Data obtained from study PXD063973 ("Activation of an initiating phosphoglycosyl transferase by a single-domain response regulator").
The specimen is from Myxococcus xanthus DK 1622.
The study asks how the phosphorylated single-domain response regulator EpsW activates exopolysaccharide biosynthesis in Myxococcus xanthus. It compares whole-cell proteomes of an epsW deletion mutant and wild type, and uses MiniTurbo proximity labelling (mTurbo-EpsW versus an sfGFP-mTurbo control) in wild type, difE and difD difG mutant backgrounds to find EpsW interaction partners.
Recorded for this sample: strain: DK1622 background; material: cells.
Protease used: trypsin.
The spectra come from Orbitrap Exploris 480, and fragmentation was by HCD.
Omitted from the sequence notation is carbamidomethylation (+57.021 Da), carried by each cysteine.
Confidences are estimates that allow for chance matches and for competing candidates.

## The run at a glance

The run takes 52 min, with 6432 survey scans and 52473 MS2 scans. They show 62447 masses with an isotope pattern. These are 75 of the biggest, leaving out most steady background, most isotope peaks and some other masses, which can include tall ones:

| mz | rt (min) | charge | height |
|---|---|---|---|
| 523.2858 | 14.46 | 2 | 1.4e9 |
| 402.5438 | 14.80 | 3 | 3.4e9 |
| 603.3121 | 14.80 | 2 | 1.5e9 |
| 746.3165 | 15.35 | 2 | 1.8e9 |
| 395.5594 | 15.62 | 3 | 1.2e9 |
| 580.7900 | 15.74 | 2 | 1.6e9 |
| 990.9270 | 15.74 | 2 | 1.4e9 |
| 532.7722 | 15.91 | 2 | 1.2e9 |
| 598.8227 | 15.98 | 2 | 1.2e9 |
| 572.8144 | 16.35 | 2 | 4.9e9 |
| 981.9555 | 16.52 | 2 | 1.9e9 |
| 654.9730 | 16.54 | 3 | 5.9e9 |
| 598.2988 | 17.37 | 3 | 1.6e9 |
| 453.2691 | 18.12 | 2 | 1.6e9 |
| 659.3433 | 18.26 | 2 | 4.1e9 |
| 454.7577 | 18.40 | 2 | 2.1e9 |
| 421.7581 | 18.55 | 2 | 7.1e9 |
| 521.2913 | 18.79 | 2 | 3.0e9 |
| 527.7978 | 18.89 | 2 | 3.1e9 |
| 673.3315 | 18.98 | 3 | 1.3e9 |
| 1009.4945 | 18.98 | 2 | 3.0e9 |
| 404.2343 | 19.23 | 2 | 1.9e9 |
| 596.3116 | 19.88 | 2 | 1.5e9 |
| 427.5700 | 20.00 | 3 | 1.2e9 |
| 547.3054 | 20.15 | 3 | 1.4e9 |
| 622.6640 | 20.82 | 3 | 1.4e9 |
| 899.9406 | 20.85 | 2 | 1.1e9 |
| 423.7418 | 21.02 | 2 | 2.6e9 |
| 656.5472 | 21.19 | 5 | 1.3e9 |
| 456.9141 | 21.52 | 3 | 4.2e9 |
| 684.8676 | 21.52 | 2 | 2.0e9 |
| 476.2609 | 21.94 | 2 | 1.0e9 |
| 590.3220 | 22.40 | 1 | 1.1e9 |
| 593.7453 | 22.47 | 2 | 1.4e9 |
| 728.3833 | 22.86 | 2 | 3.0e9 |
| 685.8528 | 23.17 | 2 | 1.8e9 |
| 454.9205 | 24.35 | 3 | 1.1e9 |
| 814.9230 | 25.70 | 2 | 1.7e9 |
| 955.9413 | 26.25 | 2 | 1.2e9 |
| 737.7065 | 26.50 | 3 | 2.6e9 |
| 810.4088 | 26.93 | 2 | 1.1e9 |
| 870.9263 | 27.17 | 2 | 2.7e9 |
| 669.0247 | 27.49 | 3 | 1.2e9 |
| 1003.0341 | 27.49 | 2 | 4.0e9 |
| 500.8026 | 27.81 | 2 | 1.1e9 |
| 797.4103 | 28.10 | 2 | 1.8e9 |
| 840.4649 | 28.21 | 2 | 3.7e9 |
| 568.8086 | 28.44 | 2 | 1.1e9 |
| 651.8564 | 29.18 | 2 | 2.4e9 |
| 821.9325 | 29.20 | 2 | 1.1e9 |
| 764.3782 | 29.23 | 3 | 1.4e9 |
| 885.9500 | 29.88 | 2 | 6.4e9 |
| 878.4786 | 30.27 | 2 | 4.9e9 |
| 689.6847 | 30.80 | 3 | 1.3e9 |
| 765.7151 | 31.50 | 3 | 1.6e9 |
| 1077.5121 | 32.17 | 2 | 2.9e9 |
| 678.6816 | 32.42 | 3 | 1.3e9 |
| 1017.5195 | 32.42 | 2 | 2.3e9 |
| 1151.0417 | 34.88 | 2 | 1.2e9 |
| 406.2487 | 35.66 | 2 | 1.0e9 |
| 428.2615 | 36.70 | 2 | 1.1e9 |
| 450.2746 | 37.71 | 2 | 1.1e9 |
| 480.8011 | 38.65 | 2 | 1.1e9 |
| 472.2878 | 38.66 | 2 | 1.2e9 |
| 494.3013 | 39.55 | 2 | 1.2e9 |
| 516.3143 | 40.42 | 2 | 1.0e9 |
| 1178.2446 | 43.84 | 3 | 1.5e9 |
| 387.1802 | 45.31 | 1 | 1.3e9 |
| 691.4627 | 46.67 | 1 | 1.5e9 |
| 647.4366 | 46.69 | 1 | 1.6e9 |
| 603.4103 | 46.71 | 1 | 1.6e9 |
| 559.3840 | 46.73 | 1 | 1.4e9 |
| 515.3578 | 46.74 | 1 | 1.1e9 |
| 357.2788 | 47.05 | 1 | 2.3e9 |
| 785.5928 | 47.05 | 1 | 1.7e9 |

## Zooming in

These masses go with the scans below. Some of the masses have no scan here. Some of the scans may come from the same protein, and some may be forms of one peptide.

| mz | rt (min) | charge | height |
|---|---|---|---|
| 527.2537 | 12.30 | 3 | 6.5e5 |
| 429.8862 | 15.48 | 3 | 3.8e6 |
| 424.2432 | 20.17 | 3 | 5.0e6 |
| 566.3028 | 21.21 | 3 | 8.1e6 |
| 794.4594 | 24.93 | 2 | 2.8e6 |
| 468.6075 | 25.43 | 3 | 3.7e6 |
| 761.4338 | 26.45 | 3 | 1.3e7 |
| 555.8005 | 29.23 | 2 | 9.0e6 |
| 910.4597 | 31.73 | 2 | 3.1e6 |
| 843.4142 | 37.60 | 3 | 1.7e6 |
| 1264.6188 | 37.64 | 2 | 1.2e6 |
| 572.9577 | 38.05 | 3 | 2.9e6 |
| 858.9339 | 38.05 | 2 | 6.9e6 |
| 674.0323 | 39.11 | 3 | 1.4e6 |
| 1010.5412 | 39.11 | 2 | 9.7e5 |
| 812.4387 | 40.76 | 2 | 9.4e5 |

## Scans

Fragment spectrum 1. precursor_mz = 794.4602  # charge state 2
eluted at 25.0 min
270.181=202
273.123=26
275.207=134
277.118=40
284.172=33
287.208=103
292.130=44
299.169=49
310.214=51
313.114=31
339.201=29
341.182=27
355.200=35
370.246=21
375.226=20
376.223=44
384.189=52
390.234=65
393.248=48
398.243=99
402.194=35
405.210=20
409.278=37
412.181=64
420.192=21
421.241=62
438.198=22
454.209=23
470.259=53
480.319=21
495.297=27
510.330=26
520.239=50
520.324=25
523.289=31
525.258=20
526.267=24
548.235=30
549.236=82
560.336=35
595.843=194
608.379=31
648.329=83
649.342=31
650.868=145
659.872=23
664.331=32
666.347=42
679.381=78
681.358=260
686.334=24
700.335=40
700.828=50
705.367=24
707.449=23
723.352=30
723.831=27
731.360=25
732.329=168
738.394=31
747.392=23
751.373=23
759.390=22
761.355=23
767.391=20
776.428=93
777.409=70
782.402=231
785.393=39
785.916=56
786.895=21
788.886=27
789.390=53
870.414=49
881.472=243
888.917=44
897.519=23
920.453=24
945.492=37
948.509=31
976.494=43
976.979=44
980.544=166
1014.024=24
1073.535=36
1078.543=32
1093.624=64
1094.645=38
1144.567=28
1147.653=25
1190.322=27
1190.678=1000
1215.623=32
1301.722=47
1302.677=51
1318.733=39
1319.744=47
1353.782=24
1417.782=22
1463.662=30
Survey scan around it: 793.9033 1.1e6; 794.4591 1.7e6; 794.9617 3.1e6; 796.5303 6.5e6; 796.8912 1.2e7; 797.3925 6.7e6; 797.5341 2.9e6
Ranking:
#1 AVVQPLVVTPNPEPK	confident
Peak annotations: b(3) 270.18; int(PLV) 310.21; int(QPL) 339.20; y(3)-18 355.20; a(4) 370.25; b(4) 398.24; int(PLVV) 409.28; int(PNPE) 438.20; y(4) 470.26; b(5) 495.30; int(PLVVT) 510.33; y(11)^2 595.84; b(6) 608.38; y(12)-18^2 650.87; y(12)^2 659.87; y(6)-17 664.33; y(6) 681.36; b(7) 707.45; y(7) 782.40; y(8) 881.47; y(9) 980.54; y(10) 1093.62; y(11) 1190.68; y(12)-17 1301.72; y(12) 1318.73; y(12) iso1 1319.74; y(13) 1417.78

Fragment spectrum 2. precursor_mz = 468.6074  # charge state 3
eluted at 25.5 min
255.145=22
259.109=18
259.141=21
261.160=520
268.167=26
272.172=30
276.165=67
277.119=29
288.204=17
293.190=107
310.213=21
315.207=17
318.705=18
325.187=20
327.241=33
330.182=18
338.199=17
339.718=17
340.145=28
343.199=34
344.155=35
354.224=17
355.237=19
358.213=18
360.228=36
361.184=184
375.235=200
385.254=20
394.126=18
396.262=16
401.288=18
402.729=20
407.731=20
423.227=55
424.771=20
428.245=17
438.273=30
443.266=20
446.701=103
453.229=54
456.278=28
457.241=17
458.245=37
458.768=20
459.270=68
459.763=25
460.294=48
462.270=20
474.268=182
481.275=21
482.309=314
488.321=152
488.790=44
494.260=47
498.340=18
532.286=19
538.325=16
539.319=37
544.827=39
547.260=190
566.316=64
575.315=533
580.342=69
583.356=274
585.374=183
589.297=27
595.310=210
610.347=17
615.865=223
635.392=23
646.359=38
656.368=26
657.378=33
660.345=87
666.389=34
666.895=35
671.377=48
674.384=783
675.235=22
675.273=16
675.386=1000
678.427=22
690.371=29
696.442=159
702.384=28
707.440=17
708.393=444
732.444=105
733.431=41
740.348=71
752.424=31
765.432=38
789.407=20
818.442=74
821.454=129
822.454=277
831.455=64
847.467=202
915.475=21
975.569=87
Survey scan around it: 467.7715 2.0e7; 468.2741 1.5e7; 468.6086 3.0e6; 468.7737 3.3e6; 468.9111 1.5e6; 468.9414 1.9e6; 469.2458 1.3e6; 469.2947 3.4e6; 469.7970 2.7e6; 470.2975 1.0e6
Ranking:
#1 ATAALKDFPLVTR isolated at M+1	confident
Peak annotations: y(2)-17 259.14; y(2) 276.17; y(5)^2 293.19; int(PLV) 310.21; y(3)-17 358.21; y(3) 375.24; b(5) 428.25; b(9)^2 458.25; precursor-18^3 462.27; y(4) 488.32; b(6)-18 538.33; b(6)-17 539.32; y(9)^2 544.83; y(10)^2 580.34; y(5) 585.37; y(11)^2 615.87; y(12)-18^2 657.38; y(12)^2 666.39; y(12)^2 iso1 666.90; b(7) 671.38; y(6) 732.44; b(8) 818.44; y(7) 847.47; y(8) 975.57

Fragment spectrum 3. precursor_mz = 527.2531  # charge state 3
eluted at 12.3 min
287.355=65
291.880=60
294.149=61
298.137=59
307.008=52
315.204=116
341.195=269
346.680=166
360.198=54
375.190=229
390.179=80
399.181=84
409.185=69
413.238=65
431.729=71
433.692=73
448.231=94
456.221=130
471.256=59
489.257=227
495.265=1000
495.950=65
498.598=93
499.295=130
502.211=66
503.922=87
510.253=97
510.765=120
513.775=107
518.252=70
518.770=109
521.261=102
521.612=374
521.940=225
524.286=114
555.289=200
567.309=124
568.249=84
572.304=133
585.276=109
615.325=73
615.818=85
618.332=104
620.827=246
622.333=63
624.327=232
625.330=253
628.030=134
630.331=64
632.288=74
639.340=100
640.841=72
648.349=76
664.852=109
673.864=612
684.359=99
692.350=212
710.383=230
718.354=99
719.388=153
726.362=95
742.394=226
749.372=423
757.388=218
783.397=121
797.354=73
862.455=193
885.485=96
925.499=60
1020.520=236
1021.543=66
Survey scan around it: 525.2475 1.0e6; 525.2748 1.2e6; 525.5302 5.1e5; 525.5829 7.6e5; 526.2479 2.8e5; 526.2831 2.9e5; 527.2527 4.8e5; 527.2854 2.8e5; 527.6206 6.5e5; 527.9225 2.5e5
Ranking:
#1 QRQDGPDSATTTFR	probable
Peak annotations: b(7)-18^2 390.18; b(7)^2 399.18; b(8)-18^2 433.69; y(4) 524.29; b(5)-17 568.25; b(5) 585.28; y(5) 625.33; y(7) 783.40; b(7) 797.35

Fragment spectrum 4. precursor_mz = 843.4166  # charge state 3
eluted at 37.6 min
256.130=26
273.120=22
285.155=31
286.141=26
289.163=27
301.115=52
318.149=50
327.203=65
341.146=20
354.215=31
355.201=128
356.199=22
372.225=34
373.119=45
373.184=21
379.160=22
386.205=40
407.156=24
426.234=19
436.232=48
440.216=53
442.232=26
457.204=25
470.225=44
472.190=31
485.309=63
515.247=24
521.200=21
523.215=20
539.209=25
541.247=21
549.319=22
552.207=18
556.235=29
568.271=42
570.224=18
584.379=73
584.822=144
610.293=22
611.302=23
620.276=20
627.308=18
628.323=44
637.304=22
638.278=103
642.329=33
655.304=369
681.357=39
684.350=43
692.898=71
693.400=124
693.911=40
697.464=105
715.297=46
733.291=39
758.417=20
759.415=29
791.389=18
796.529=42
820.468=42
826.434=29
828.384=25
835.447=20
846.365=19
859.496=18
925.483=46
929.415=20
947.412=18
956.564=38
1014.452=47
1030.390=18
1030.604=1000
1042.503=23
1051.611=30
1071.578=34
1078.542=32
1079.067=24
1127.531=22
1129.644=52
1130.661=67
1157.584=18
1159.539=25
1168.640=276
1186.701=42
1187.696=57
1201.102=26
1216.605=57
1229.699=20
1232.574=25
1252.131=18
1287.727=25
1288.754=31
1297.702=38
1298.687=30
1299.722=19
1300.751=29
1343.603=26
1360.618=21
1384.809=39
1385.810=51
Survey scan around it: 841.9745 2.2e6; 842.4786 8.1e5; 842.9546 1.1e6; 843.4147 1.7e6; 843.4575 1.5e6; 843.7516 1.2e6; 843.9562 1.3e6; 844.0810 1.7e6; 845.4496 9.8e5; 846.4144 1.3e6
Ranking:
#1 GSDFYYLTGNLEPDCVLVLQPK	confident
Peak annotations: int(TGN) 273.12; int(GNL) 285.16; y(3)-18 354.22; y(3)-17 355.20; y(3) 372.23; int(PDC) 373.12; a(4) 379.16; int(LTGN) 386.21; b(4) 407.16; int(YYL) 440.22; int(PDCV) 472.19; y(4) 485.31; b(5)-18 552.21; b(5) 570.22; y(5) 584.38; y(10)^2 584.82; y(6) 697.46; b(6) 733.29; y(7) 796.53; b(7) 846.37; b(8)-18 929.42; b(8) 947.41; y(8) 956.56; y(9) 1071.58; y(10) 1168.64; y(11) 1297.70; b(12)-17 1343.60; b(12) 1360.62

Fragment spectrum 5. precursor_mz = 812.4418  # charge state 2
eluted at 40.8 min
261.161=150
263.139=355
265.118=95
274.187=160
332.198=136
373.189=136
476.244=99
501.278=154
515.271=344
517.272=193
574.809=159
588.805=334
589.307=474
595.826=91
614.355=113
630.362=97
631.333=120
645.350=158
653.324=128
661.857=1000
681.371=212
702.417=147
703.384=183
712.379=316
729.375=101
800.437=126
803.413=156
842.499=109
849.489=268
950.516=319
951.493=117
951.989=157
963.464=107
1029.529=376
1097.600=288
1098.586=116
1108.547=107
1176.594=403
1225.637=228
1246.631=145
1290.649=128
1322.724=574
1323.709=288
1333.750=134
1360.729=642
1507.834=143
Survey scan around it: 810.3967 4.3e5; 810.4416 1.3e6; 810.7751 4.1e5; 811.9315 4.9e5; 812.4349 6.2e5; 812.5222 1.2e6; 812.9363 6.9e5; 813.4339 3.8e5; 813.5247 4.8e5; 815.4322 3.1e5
Ranking:
#1 SLTPGAFTFILEATR	confident
Peak annotations: int(PGAF) 373.19; y(4) 476.24; y(12)^2 661.86; y(6) 702.42; y(13)-18^2 703.38; y(13)^2 712.38; y(7) 849.49; y(8) 950.52; y(9) 1097.60; y(11) 1225.64; y(12) 1322.72

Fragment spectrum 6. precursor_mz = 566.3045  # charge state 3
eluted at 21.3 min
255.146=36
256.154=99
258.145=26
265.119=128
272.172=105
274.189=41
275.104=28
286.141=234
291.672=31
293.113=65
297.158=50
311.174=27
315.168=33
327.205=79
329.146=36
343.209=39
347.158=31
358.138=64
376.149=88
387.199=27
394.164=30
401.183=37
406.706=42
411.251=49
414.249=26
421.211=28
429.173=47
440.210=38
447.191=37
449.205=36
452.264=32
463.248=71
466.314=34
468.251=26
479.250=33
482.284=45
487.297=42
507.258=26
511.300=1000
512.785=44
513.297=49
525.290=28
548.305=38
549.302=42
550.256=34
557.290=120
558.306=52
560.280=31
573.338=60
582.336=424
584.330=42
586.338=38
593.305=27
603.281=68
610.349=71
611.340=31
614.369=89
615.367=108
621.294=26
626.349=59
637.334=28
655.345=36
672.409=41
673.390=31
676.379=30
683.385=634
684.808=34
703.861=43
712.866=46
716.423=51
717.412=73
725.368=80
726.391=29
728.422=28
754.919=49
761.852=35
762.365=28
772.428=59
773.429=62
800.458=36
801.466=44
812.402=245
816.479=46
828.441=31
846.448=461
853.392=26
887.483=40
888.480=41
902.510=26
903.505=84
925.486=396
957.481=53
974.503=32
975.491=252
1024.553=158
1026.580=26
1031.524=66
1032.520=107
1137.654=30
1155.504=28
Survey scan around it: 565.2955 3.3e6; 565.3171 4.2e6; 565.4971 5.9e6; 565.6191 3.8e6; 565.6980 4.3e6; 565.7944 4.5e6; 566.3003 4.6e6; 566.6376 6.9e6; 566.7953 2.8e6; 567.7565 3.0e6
Ranking:
#1 TSGTVNLVLSDQAHVR	confident
Peak annotations: int(GTV) 258.15; y(2) 274.19; y(5)-17^2 297.16; int(TVN) 315.17; int(VNL) 327.21; b(4)-18 329.15; b(4) 347.16; y(7)^2 406.71; y(3) 411.25; y(8)^2 463.25; y(4) 482.28; y(9)^2 512.79; b(6) 560.28; y(5)-17 593.31; y(5) 610.35; y(11)^2 626.35; b(7)-18 655.35; b(14)-17^2 703.86; y(13)-18^2 717.41; y(6) 725.37; y(13)^2 726.39; y(14)^2 754.92; b(8) 772.43; y(7) 812.40; y(8) 925.49; y(9) 1024.55; y(10) 1137.65

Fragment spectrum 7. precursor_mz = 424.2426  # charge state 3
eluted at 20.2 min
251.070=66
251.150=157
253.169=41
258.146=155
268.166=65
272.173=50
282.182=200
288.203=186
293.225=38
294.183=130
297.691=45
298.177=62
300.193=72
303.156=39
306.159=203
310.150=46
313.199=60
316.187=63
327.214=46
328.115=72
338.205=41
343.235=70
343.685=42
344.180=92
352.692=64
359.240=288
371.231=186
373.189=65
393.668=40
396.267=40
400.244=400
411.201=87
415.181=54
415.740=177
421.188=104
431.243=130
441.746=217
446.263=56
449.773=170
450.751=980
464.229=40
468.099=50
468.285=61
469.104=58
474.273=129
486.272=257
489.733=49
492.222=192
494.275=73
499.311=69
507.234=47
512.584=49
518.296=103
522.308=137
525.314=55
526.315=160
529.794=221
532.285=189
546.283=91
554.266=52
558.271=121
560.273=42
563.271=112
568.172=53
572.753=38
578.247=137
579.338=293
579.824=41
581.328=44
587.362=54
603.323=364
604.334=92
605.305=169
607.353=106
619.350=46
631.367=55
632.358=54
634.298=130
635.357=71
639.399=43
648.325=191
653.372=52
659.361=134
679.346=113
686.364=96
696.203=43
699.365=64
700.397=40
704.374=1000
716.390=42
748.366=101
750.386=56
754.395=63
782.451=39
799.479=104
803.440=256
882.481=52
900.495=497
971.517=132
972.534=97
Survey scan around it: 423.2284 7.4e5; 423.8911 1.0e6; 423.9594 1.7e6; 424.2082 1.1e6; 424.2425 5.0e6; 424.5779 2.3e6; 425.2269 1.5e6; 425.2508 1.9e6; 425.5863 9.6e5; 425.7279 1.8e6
Ranking:
#1 LSVAPVTATHFK	confident
Peak annotations: int(SVA) 258.15; int(VAP) 268.17; b(3)-18 282.18; y(2) 294.18; int(PVT) 298.18; b(3) 300.19; int(ATH) 310.15; a(4) 343.24; y(6)-18^2 343.69; y(6)-17^2 344.18; y(6)^2 352.69; b(4) 371.23; int(TATH) 411.20; y(3) 431.24; y(8)-18^2 441.75; y(8)^2 450.75; b(5) 468.29; y(9)^2 486.27; y(4) 532.29; y(5) 603.32; y(6)-18 686.36; y(6) 704.37; y(7) 803.44; y(8)-18 882.48; y(8) 900.50; y(9) 971.52

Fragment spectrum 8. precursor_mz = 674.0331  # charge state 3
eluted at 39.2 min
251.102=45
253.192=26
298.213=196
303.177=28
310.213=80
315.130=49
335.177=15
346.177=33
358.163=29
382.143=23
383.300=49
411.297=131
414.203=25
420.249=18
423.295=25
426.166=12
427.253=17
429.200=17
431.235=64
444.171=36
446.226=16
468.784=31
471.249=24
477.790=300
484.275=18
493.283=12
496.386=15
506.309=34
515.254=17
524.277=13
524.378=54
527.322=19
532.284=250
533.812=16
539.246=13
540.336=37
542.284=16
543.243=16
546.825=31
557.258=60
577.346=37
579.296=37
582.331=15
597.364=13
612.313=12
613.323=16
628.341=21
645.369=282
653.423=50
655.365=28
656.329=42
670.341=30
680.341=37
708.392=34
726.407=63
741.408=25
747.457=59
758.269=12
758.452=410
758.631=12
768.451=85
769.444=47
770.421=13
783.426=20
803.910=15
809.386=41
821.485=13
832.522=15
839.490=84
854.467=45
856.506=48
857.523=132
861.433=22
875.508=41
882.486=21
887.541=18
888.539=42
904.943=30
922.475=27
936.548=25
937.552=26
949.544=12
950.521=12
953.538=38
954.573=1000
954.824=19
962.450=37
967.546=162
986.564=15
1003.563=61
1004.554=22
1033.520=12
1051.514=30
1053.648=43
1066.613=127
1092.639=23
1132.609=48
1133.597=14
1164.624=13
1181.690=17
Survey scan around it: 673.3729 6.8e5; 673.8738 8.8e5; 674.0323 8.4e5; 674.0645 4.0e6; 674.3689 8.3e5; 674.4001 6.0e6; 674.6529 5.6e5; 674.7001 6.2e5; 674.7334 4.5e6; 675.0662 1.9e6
Ranking:
#1 YSIIGAPDTVQQGLAAFIR	probable
Peak annotations: b(2) 251.10; b(3)-18 346.18; y(4) 506.31; y(5) 577.35; y(13)^2 708.39; y(7) 747.46; y(8) 875.51; y(9) 1003.56
Looks chimeric with: LALILEDAQVPVLLTQQR [z=3] - b(3) 298.21; y(2) 303.18; b(4) 411.30; y(3) 431.24; b(5) 524.38; y(4) 532.28; y(5) 645.37; b(6) 653.42; y(6) 758.45; b(7) 768.45; b(8) 839.49; y(7) 857.52; y(8) 954.57; b(9) 967.55; y(9) 1053.65; b(10) 1066.61

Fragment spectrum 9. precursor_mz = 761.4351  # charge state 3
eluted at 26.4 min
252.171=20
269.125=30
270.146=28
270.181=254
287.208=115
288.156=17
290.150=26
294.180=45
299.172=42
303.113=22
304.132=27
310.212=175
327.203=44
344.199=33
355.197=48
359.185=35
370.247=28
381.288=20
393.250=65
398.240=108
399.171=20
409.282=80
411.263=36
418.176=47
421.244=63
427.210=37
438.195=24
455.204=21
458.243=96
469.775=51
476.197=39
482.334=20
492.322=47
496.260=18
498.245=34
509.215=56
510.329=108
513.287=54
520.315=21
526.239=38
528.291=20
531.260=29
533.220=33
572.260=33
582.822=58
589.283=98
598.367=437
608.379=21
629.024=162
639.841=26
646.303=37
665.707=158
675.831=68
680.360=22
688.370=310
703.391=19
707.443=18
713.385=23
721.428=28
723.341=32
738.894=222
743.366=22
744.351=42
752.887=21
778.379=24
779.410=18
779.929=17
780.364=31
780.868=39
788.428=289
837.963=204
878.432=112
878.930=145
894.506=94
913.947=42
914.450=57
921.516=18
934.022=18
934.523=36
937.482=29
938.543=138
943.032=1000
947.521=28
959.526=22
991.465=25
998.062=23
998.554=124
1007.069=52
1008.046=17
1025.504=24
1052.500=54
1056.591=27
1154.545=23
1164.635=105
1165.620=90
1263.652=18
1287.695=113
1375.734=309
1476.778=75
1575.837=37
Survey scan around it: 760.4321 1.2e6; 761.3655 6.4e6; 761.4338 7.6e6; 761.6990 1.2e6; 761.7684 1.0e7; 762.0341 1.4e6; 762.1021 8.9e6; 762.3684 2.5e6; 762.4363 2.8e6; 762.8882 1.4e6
Relative to scan 1, the neutral mass is about 694.38 Da heavier. Recurring here: scan 1's b(3), b(4), b(6) and b(7). Shifted by that mass, divided by the ion's charge: scan 1's y(4) to 1164.64 (y(10) here), y(6) to 1375.73 (y(12) here), y(7) to 1476.78 (y(13) here), y(8) to 1575.84 (y(14) here), y(11)^2 to 943.03 (y(17)^2 here).
Ranking:
#1 AVVQPLVVTPNPEPKDPINVR	confident
Peak annotations: b(3)-18 252.17; b(3) 270.18; int(PLV) 310.21; int(VVQ) 327.20; int(EPK) 355.20; a(4) 370.25; b(4) 398.24; int(PLVV) 409.28; y(7)^2 421.24; int(PNPE) 438.20; y(8)^2 469.78; int(PLVVT) 510.33; y(10)^2 582.82; y(5) 598.37; b(6) 608.38; y(11)^2 639.84; y(12)^2 688.37; b(7) 707.44; y(13)^2 738.89; y(14)^2 788.43; y(15)^2 837.96; y(16)^2 894.51; y(8)-17 921.52; y(17)-18^2 934.02; y(17)-17^2 934.52; y(8) 938.54; y(17)^2 943.03; y(18)-18^2 998.06; y(18)-17^2 998.55; y(18)^2 1007.07; y(19)^2 1056.59; y(10) 1164.64; y(12) 1375.73; y(13) 1476.78; y(14) 1575.84

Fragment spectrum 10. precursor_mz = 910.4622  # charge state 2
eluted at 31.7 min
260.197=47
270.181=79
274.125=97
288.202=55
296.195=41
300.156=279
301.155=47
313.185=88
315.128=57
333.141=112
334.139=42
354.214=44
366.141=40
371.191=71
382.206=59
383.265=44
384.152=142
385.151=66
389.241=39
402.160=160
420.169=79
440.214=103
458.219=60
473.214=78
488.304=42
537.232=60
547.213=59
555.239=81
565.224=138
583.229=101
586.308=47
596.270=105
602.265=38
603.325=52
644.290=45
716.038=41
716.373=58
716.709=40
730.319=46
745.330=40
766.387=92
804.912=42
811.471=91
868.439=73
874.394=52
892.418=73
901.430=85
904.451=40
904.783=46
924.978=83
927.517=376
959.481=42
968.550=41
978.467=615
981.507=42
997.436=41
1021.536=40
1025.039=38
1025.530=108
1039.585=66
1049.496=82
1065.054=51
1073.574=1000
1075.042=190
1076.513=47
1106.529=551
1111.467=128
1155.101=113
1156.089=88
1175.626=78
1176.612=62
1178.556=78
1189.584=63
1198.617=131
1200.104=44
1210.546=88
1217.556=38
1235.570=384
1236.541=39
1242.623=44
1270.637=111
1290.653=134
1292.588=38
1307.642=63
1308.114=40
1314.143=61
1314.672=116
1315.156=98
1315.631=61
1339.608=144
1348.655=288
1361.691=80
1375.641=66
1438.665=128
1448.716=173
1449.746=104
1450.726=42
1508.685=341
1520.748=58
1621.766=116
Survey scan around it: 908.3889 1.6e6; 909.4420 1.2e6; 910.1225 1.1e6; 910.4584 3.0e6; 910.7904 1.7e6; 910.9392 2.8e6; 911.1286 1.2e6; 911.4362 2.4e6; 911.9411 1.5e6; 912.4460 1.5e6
Ranking:
#1 DLAASADTFPQDVVELK isolated at M+1	confident
Peak annotations: y(2) 260.20; b(3) 300.16; b(4) 371.19; y(3) 389.24; b(5)-18 440.21; b(5) 458.22; y(4) 488.30; b(7) 644.29; b(8) 745.33; b(9)-18 874.39; b(9) 892.42; precursor-17^2 901.43; y(8) 927.52; y(10) 1175.63; y(11) 1290.65; y(12) 1361.69; y(13) 1448.72

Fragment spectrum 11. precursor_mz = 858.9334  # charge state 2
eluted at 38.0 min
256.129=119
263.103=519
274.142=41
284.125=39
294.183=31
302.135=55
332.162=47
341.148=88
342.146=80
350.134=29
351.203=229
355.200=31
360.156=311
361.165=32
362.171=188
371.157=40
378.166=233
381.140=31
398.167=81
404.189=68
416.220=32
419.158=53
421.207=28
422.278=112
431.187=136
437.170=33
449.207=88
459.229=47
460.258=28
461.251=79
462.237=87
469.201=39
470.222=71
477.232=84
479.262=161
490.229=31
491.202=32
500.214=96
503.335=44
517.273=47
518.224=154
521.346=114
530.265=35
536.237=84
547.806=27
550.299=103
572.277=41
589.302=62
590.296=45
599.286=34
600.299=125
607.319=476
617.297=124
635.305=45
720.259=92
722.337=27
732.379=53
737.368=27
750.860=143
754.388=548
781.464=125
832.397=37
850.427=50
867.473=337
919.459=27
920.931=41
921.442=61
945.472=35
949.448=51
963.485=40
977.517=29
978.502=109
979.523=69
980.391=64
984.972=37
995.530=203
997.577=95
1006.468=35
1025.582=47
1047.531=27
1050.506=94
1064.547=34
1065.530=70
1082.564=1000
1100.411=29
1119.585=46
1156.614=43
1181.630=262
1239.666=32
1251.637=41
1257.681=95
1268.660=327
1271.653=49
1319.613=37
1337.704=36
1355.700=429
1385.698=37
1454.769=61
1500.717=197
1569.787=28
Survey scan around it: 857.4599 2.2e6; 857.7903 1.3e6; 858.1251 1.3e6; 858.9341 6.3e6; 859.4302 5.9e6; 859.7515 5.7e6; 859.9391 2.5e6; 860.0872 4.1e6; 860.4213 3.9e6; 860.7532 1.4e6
Ranking:
#1 FDVSSVSQLFGAQFGK	confident
Peak annotations: int(VSS-18) 256.13; b(2) 263.10; int(VSS) 274.14; int(DVS-18) 284.13; int(DVS) 302.14; y(3) 351.20; b(3) 362.17; a(4) 421.21; b(4) 449.21; y(4)-18 461.25; y(4)-17 462.24; y(4) 479.26; b(5)-18 518.22; b(5) 536.24; y(5) 550.30; y(6)-17 590.30; y(6) 607.32; b(6)-18 617.30; b(6) 635.31; b(7) 722.34; y(7)-17 737.37; y(7) 754.39; precursor-17^2 850.43; y(8) 867.47; b(9)-18 945.47; b(9) 963.49; y(9)-17 978.50; y(9) 995.53; y(10)-18 1064.55; y(10)-17 1065.53; y(10) 1082.56; y(11) 1181.63; y(12)-17 1251.64; y(12) 1268.66; y(13) 1355.70; y(14) 1454.77; y(15) 1569.79
Looks chimeric with: ETFVPPVKVPYPFMDNDPNEGAI [z=3] - b(3) 378.17; b(4) 477.23; y(6) 600.30; b(9) 997.58; b(11) 1257.68

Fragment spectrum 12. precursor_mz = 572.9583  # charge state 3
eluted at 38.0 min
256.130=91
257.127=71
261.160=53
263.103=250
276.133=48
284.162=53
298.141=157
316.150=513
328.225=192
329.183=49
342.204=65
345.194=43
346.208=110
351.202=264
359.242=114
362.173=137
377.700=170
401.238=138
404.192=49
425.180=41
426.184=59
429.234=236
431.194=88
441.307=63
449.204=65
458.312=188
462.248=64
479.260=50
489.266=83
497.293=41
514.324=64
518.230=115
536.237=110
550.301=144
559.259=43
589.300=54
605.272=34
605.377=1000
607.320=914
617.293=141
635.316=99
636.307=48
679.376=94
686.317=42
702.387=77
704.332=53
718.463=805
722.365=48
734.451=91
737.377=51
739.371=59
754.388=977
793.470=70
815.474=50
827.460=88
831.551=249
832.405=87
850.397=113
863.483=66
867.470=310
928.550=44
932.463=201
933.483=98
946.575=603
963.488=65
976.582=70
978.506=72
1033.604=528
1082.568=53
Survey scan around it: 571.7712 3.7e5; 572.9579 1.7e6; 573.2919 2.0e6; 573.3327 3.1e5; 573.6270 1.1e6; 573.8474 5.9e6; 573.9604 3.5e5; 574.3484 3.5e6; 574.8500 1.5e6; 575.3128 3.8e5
Same neutral mass as scan 11, at another charge and at about the same time. Recurring here: scan 11's b(9), y(3), y(4), y(5), y(6), y(7), y(8) and y(10).
Ranking:
#1 FDVSSVSQLFGAQFGK	confident
Peak annotations: int(GAQ) 257.13; b(2) 263.10; int(FGA) 276.13; int(SQL) 329.18; y(3) 351.20; b(3) 362.17; y(7)^2 377.70; int(FGAQ) 404.19; b(4)-18 431.19; b(4) 449.20; y(4) 479.26; b(5)-18 518.23; b(5) 536.24; y(5) 550.30; y(6) 607.32; b(6)-18 617.29; b(6) 635.32; b(7)-18 704.33; y(7) 754.39; b(8) 850.40; y(8) 867.47; b(9) 963.49; y(9)-17 978.51; y(10) 1082.57
Looks chimeric with: LSDLLFVLAR [z=2] - b(3) 316.15; y(3) 359.24; b(4) 429.23; y(4) 458.31; y(5) 605.38; y(6) 718.46; y(7) 831.55; y(8) 946.58; y(9) 1033.60

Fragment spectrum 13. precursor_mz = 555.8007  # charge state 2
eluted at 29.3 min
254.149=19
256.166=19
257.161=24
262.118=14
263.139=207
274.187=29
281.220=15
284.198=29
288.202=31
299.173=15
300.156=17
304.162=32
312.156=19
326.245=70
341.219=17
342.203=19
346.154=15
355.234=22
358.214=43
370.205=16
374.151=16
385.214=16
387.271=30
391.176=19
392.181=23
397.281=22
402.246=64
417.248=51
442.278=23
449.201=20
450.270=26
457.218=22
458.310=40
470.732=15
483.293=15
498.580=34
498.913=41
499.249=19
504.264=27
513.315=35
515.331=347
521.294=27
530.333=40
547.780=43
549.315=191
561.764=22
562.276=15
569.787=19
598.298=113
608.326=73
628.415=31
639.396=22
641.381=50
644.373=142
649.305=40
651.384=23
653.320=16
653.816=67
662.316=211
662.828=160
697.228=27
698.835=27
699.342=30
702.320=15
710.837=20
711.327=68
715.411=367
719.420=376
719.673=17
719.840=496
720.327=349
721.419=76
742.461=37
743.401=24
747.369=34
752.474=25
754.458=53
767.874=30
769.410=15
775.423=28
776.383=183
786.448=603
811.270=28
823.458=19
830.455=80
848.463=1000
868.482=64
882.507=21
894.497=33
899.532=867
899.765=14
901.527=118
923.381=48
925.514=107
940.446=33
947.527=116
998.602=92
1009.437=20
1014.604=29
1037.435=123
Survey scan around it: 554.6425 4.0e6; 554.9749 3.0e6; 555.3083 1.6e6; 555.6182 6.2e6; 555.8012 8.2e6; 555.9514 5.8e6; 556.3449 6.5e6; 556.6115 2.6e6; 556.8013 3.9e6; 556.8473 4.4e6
Ranking:
#1 YVEGIFNLR	confident
Peak annotations: b(2) 263.14; y(2) 288.20; int(EGI) 300.16; b(3) 392.18; y(3) 402.25; b(4) 449.20; y(4) 549.32; y(6) 719.42; y(7)-18 830.46; y(7) 848.46; y(8) 947.53
Looks chimeric with: IVIAANLLRE [z=2] - y(2) 304.16; b(3) 326.25; b(4) 397.28; y(3) 417.25; y(4) 530.33; y(5) 644.37; y(6) 715.41; y(7) 786.45; y(8) 899.53; y(9) 998.60

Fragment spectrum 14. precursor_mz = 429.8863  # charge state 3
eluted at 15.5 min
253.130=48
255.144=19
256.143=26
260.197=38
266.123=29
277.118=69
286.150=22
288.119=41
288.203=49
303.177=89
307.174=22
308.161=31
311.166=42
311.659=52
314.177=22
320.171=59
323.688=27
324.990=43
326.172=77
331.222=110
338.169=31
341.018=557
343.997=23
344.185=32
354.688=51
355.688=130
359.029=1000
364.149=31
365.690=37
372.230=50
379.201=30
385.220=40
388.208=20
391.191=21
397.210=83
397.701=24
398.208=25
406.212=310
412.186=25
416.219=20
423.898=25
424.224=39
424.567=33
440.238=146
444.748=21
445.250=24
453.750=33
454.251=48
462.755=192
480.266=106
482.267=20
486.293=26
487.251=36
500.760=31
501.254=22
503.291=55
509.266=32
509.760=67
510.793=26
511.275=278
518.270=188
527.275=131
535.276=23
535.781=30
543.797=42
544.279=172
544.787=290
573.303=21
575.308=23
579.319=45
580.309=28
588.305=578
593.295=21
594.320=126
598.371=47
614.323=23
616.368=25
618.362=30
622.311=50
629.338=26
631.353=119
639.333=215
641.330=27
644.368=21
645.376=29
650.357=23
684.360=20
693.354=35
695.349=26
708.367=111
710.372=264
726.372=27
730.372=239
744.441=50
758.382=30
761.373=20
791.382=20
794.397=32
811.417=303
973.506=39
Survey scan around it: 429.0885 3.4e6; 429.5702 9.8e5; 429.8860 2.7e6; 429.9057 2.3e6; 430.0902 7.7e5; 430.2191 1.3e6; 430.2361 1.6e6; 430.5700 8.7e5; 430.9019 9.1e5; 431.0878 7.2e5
Ranking:
#1 SFELTAQAHQR	confident
Peak annotations: y(4)^2 256.14; y(2)-17 286.15; y(2) 303.18; y(5)-17^2 311.66; y(5)^2 320.17; y(6)^2 355.69; b(3) 364.15; y(7)-18^2 397.21; y(7)-17^2 397.70; y(7)^2 406.21; y(3) 440.24; y(8)-18^2 453.75; y(8)^2 462.76; y(4) 511.28; y(9)-18^2 518.27; y(9)^2 527.28; y(5)-17 622.31; y(5) 639.33; y(6) 710.37; y(7)-17 794.40; y(7) 811.42

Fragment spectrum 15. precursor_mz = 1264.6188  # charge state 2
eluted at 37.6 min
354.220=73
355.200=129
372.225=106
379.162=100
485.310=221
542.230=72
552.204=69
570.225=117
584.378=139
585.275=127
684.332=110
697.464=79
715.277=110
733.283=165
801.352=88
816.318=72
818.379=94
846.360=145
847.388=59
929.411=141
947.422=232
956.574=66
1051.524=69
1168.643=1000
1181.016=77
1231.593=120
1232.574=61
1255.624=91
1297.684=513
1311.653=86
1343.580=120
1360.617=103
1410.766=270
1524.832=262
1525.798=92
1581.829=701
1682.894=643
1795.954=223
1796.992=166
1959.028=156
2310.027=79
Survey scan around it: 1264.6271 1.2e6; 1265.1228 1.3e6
The same neutral mass as scan 4, at another charge and at about the same time. The peaks in common include that scan's b(12), y(3), y(4), y(5), y(6), y(8), y(10) and y(11).
Ranking:
#1 GSDFYYLTGNLEPDCVLVLQPK	confident
Peak annotations: y(3)-17 355.20; y(3) 372.23; y(4) 485.31; a(5) 542.23; b(5)-18 552.20; b(5) 570.23; y(5) 584.38; int(PDCVL) 585.28; y(6) 697.46; b(6)-18 715.28; b(6) 733.28; a(7) 818.38; b(7) 846.36; b(8)-18 929.41; b(8) 947.42; y(8) 956.57; y(10) 1168.64; precursor-18^2 1255.62; y(11) 1297.68; b(12)-17 1343.58; b(12) 1360.62; y(12) 1410.77; y(13) 1524.83; y(14) 1581.83; y(15) 1682.89; y(16) 1795.95; y(17) 1959.03

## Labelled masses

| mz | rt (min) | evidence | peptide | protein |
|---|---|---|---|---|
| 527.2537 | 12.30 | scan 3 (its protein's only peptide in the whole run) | QRQDGPDSATTTFR | MxaA protein (Q1D0M1) (rests on one peptide) |
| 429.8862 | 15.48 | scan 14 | SFELTAQAHQR | Luciferase-like monooxygenase (Q1D275) |
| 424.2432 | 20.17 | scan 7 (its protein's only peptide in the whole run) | LSVAPVTATHFK | EVE domain-containing protein (Q1D7F1) (rests on one peptide) |
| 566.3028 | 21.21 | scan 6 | TSGTVNLVLSDQAHVR | Lipoprotein (Q1D1J2) |
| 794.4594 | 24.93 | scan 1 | AVVQPLVVTPNPEPK | Lipoprotein (Q1D1J2) |
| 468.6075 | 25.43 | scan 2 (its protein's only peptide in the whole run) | ATAALKDFPLVTR isolated at M+1 | EVE domain-containing protein (Q1D7F1) (rests on one peptide) |
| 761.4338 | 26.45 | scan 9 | AVVQPLVVTPNPEPKDPINVR | Lipoprotein (Q1D1J2) |
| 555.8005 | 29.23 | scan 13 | YVEGIFNLR | pepP |
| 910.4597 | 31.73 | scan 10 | DLAASADTFPQDVVELK isolated at M+1 | Luciferase-like monooxygenase (Q1D275) |
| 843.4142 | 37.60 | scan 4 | GSDFYYLTGNLEPDCVLVLQPK | pepP |
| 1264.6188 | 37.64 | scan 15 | GSDFYYLTGNLEPDCVLVLQPK | pepP |
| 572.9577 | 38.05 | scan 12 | FDVSSVSQLFGAQFGK | Lipoprotein (Q1D1J2) |
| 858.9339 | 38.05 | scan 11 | FDVSSVSQLFGAQFGK | Lipoprotein (Q1D1J2) |
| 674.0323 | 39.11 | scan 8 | YSIIGAPDTVQQGLAAFIR | Luciferase-like monooxygenase (Q1D275) |
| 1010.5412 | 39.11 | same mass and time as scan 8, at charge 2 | YSIIGAPDTVQQGLAAFIR | Luciferase-like monooxygenase (Q1D275) |
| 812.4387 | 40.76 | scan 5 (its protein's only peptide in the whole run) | SLTPGAFTFILEATR | Sua5/YciO/YrdC/YwlC family protein (Q1D5P5) (rests on one peptide) |

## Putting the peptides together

- Scans 1, 6, 9, 11 and 12: 4 peptides of Lipoprotein (MXAN_5331, Q1D1J2). These scans cover residues 65-85 and 150-181 of its 184 residues.
- Scans 2 and 7: 2 peptides of EVE domain-containing protein (MXAN_3223, Q1D7F1). These scans cover residues 104-116 and 119-130 of its 142 residues.
- Scans 4, 13 and 15: 2 peptides of Xaa-Pro aminopeptidase (pepP, Q1DAR8). These scans cover residues 110-131 and 272-280 of its 516 residues.
- Scans 8, 10 and 14: 3 peptides of Luciferase-like monooxygenase (MXAN_5094, Q1D275). These scans cover residues 123-139, 278-296 and 318-328 of its 338 residues.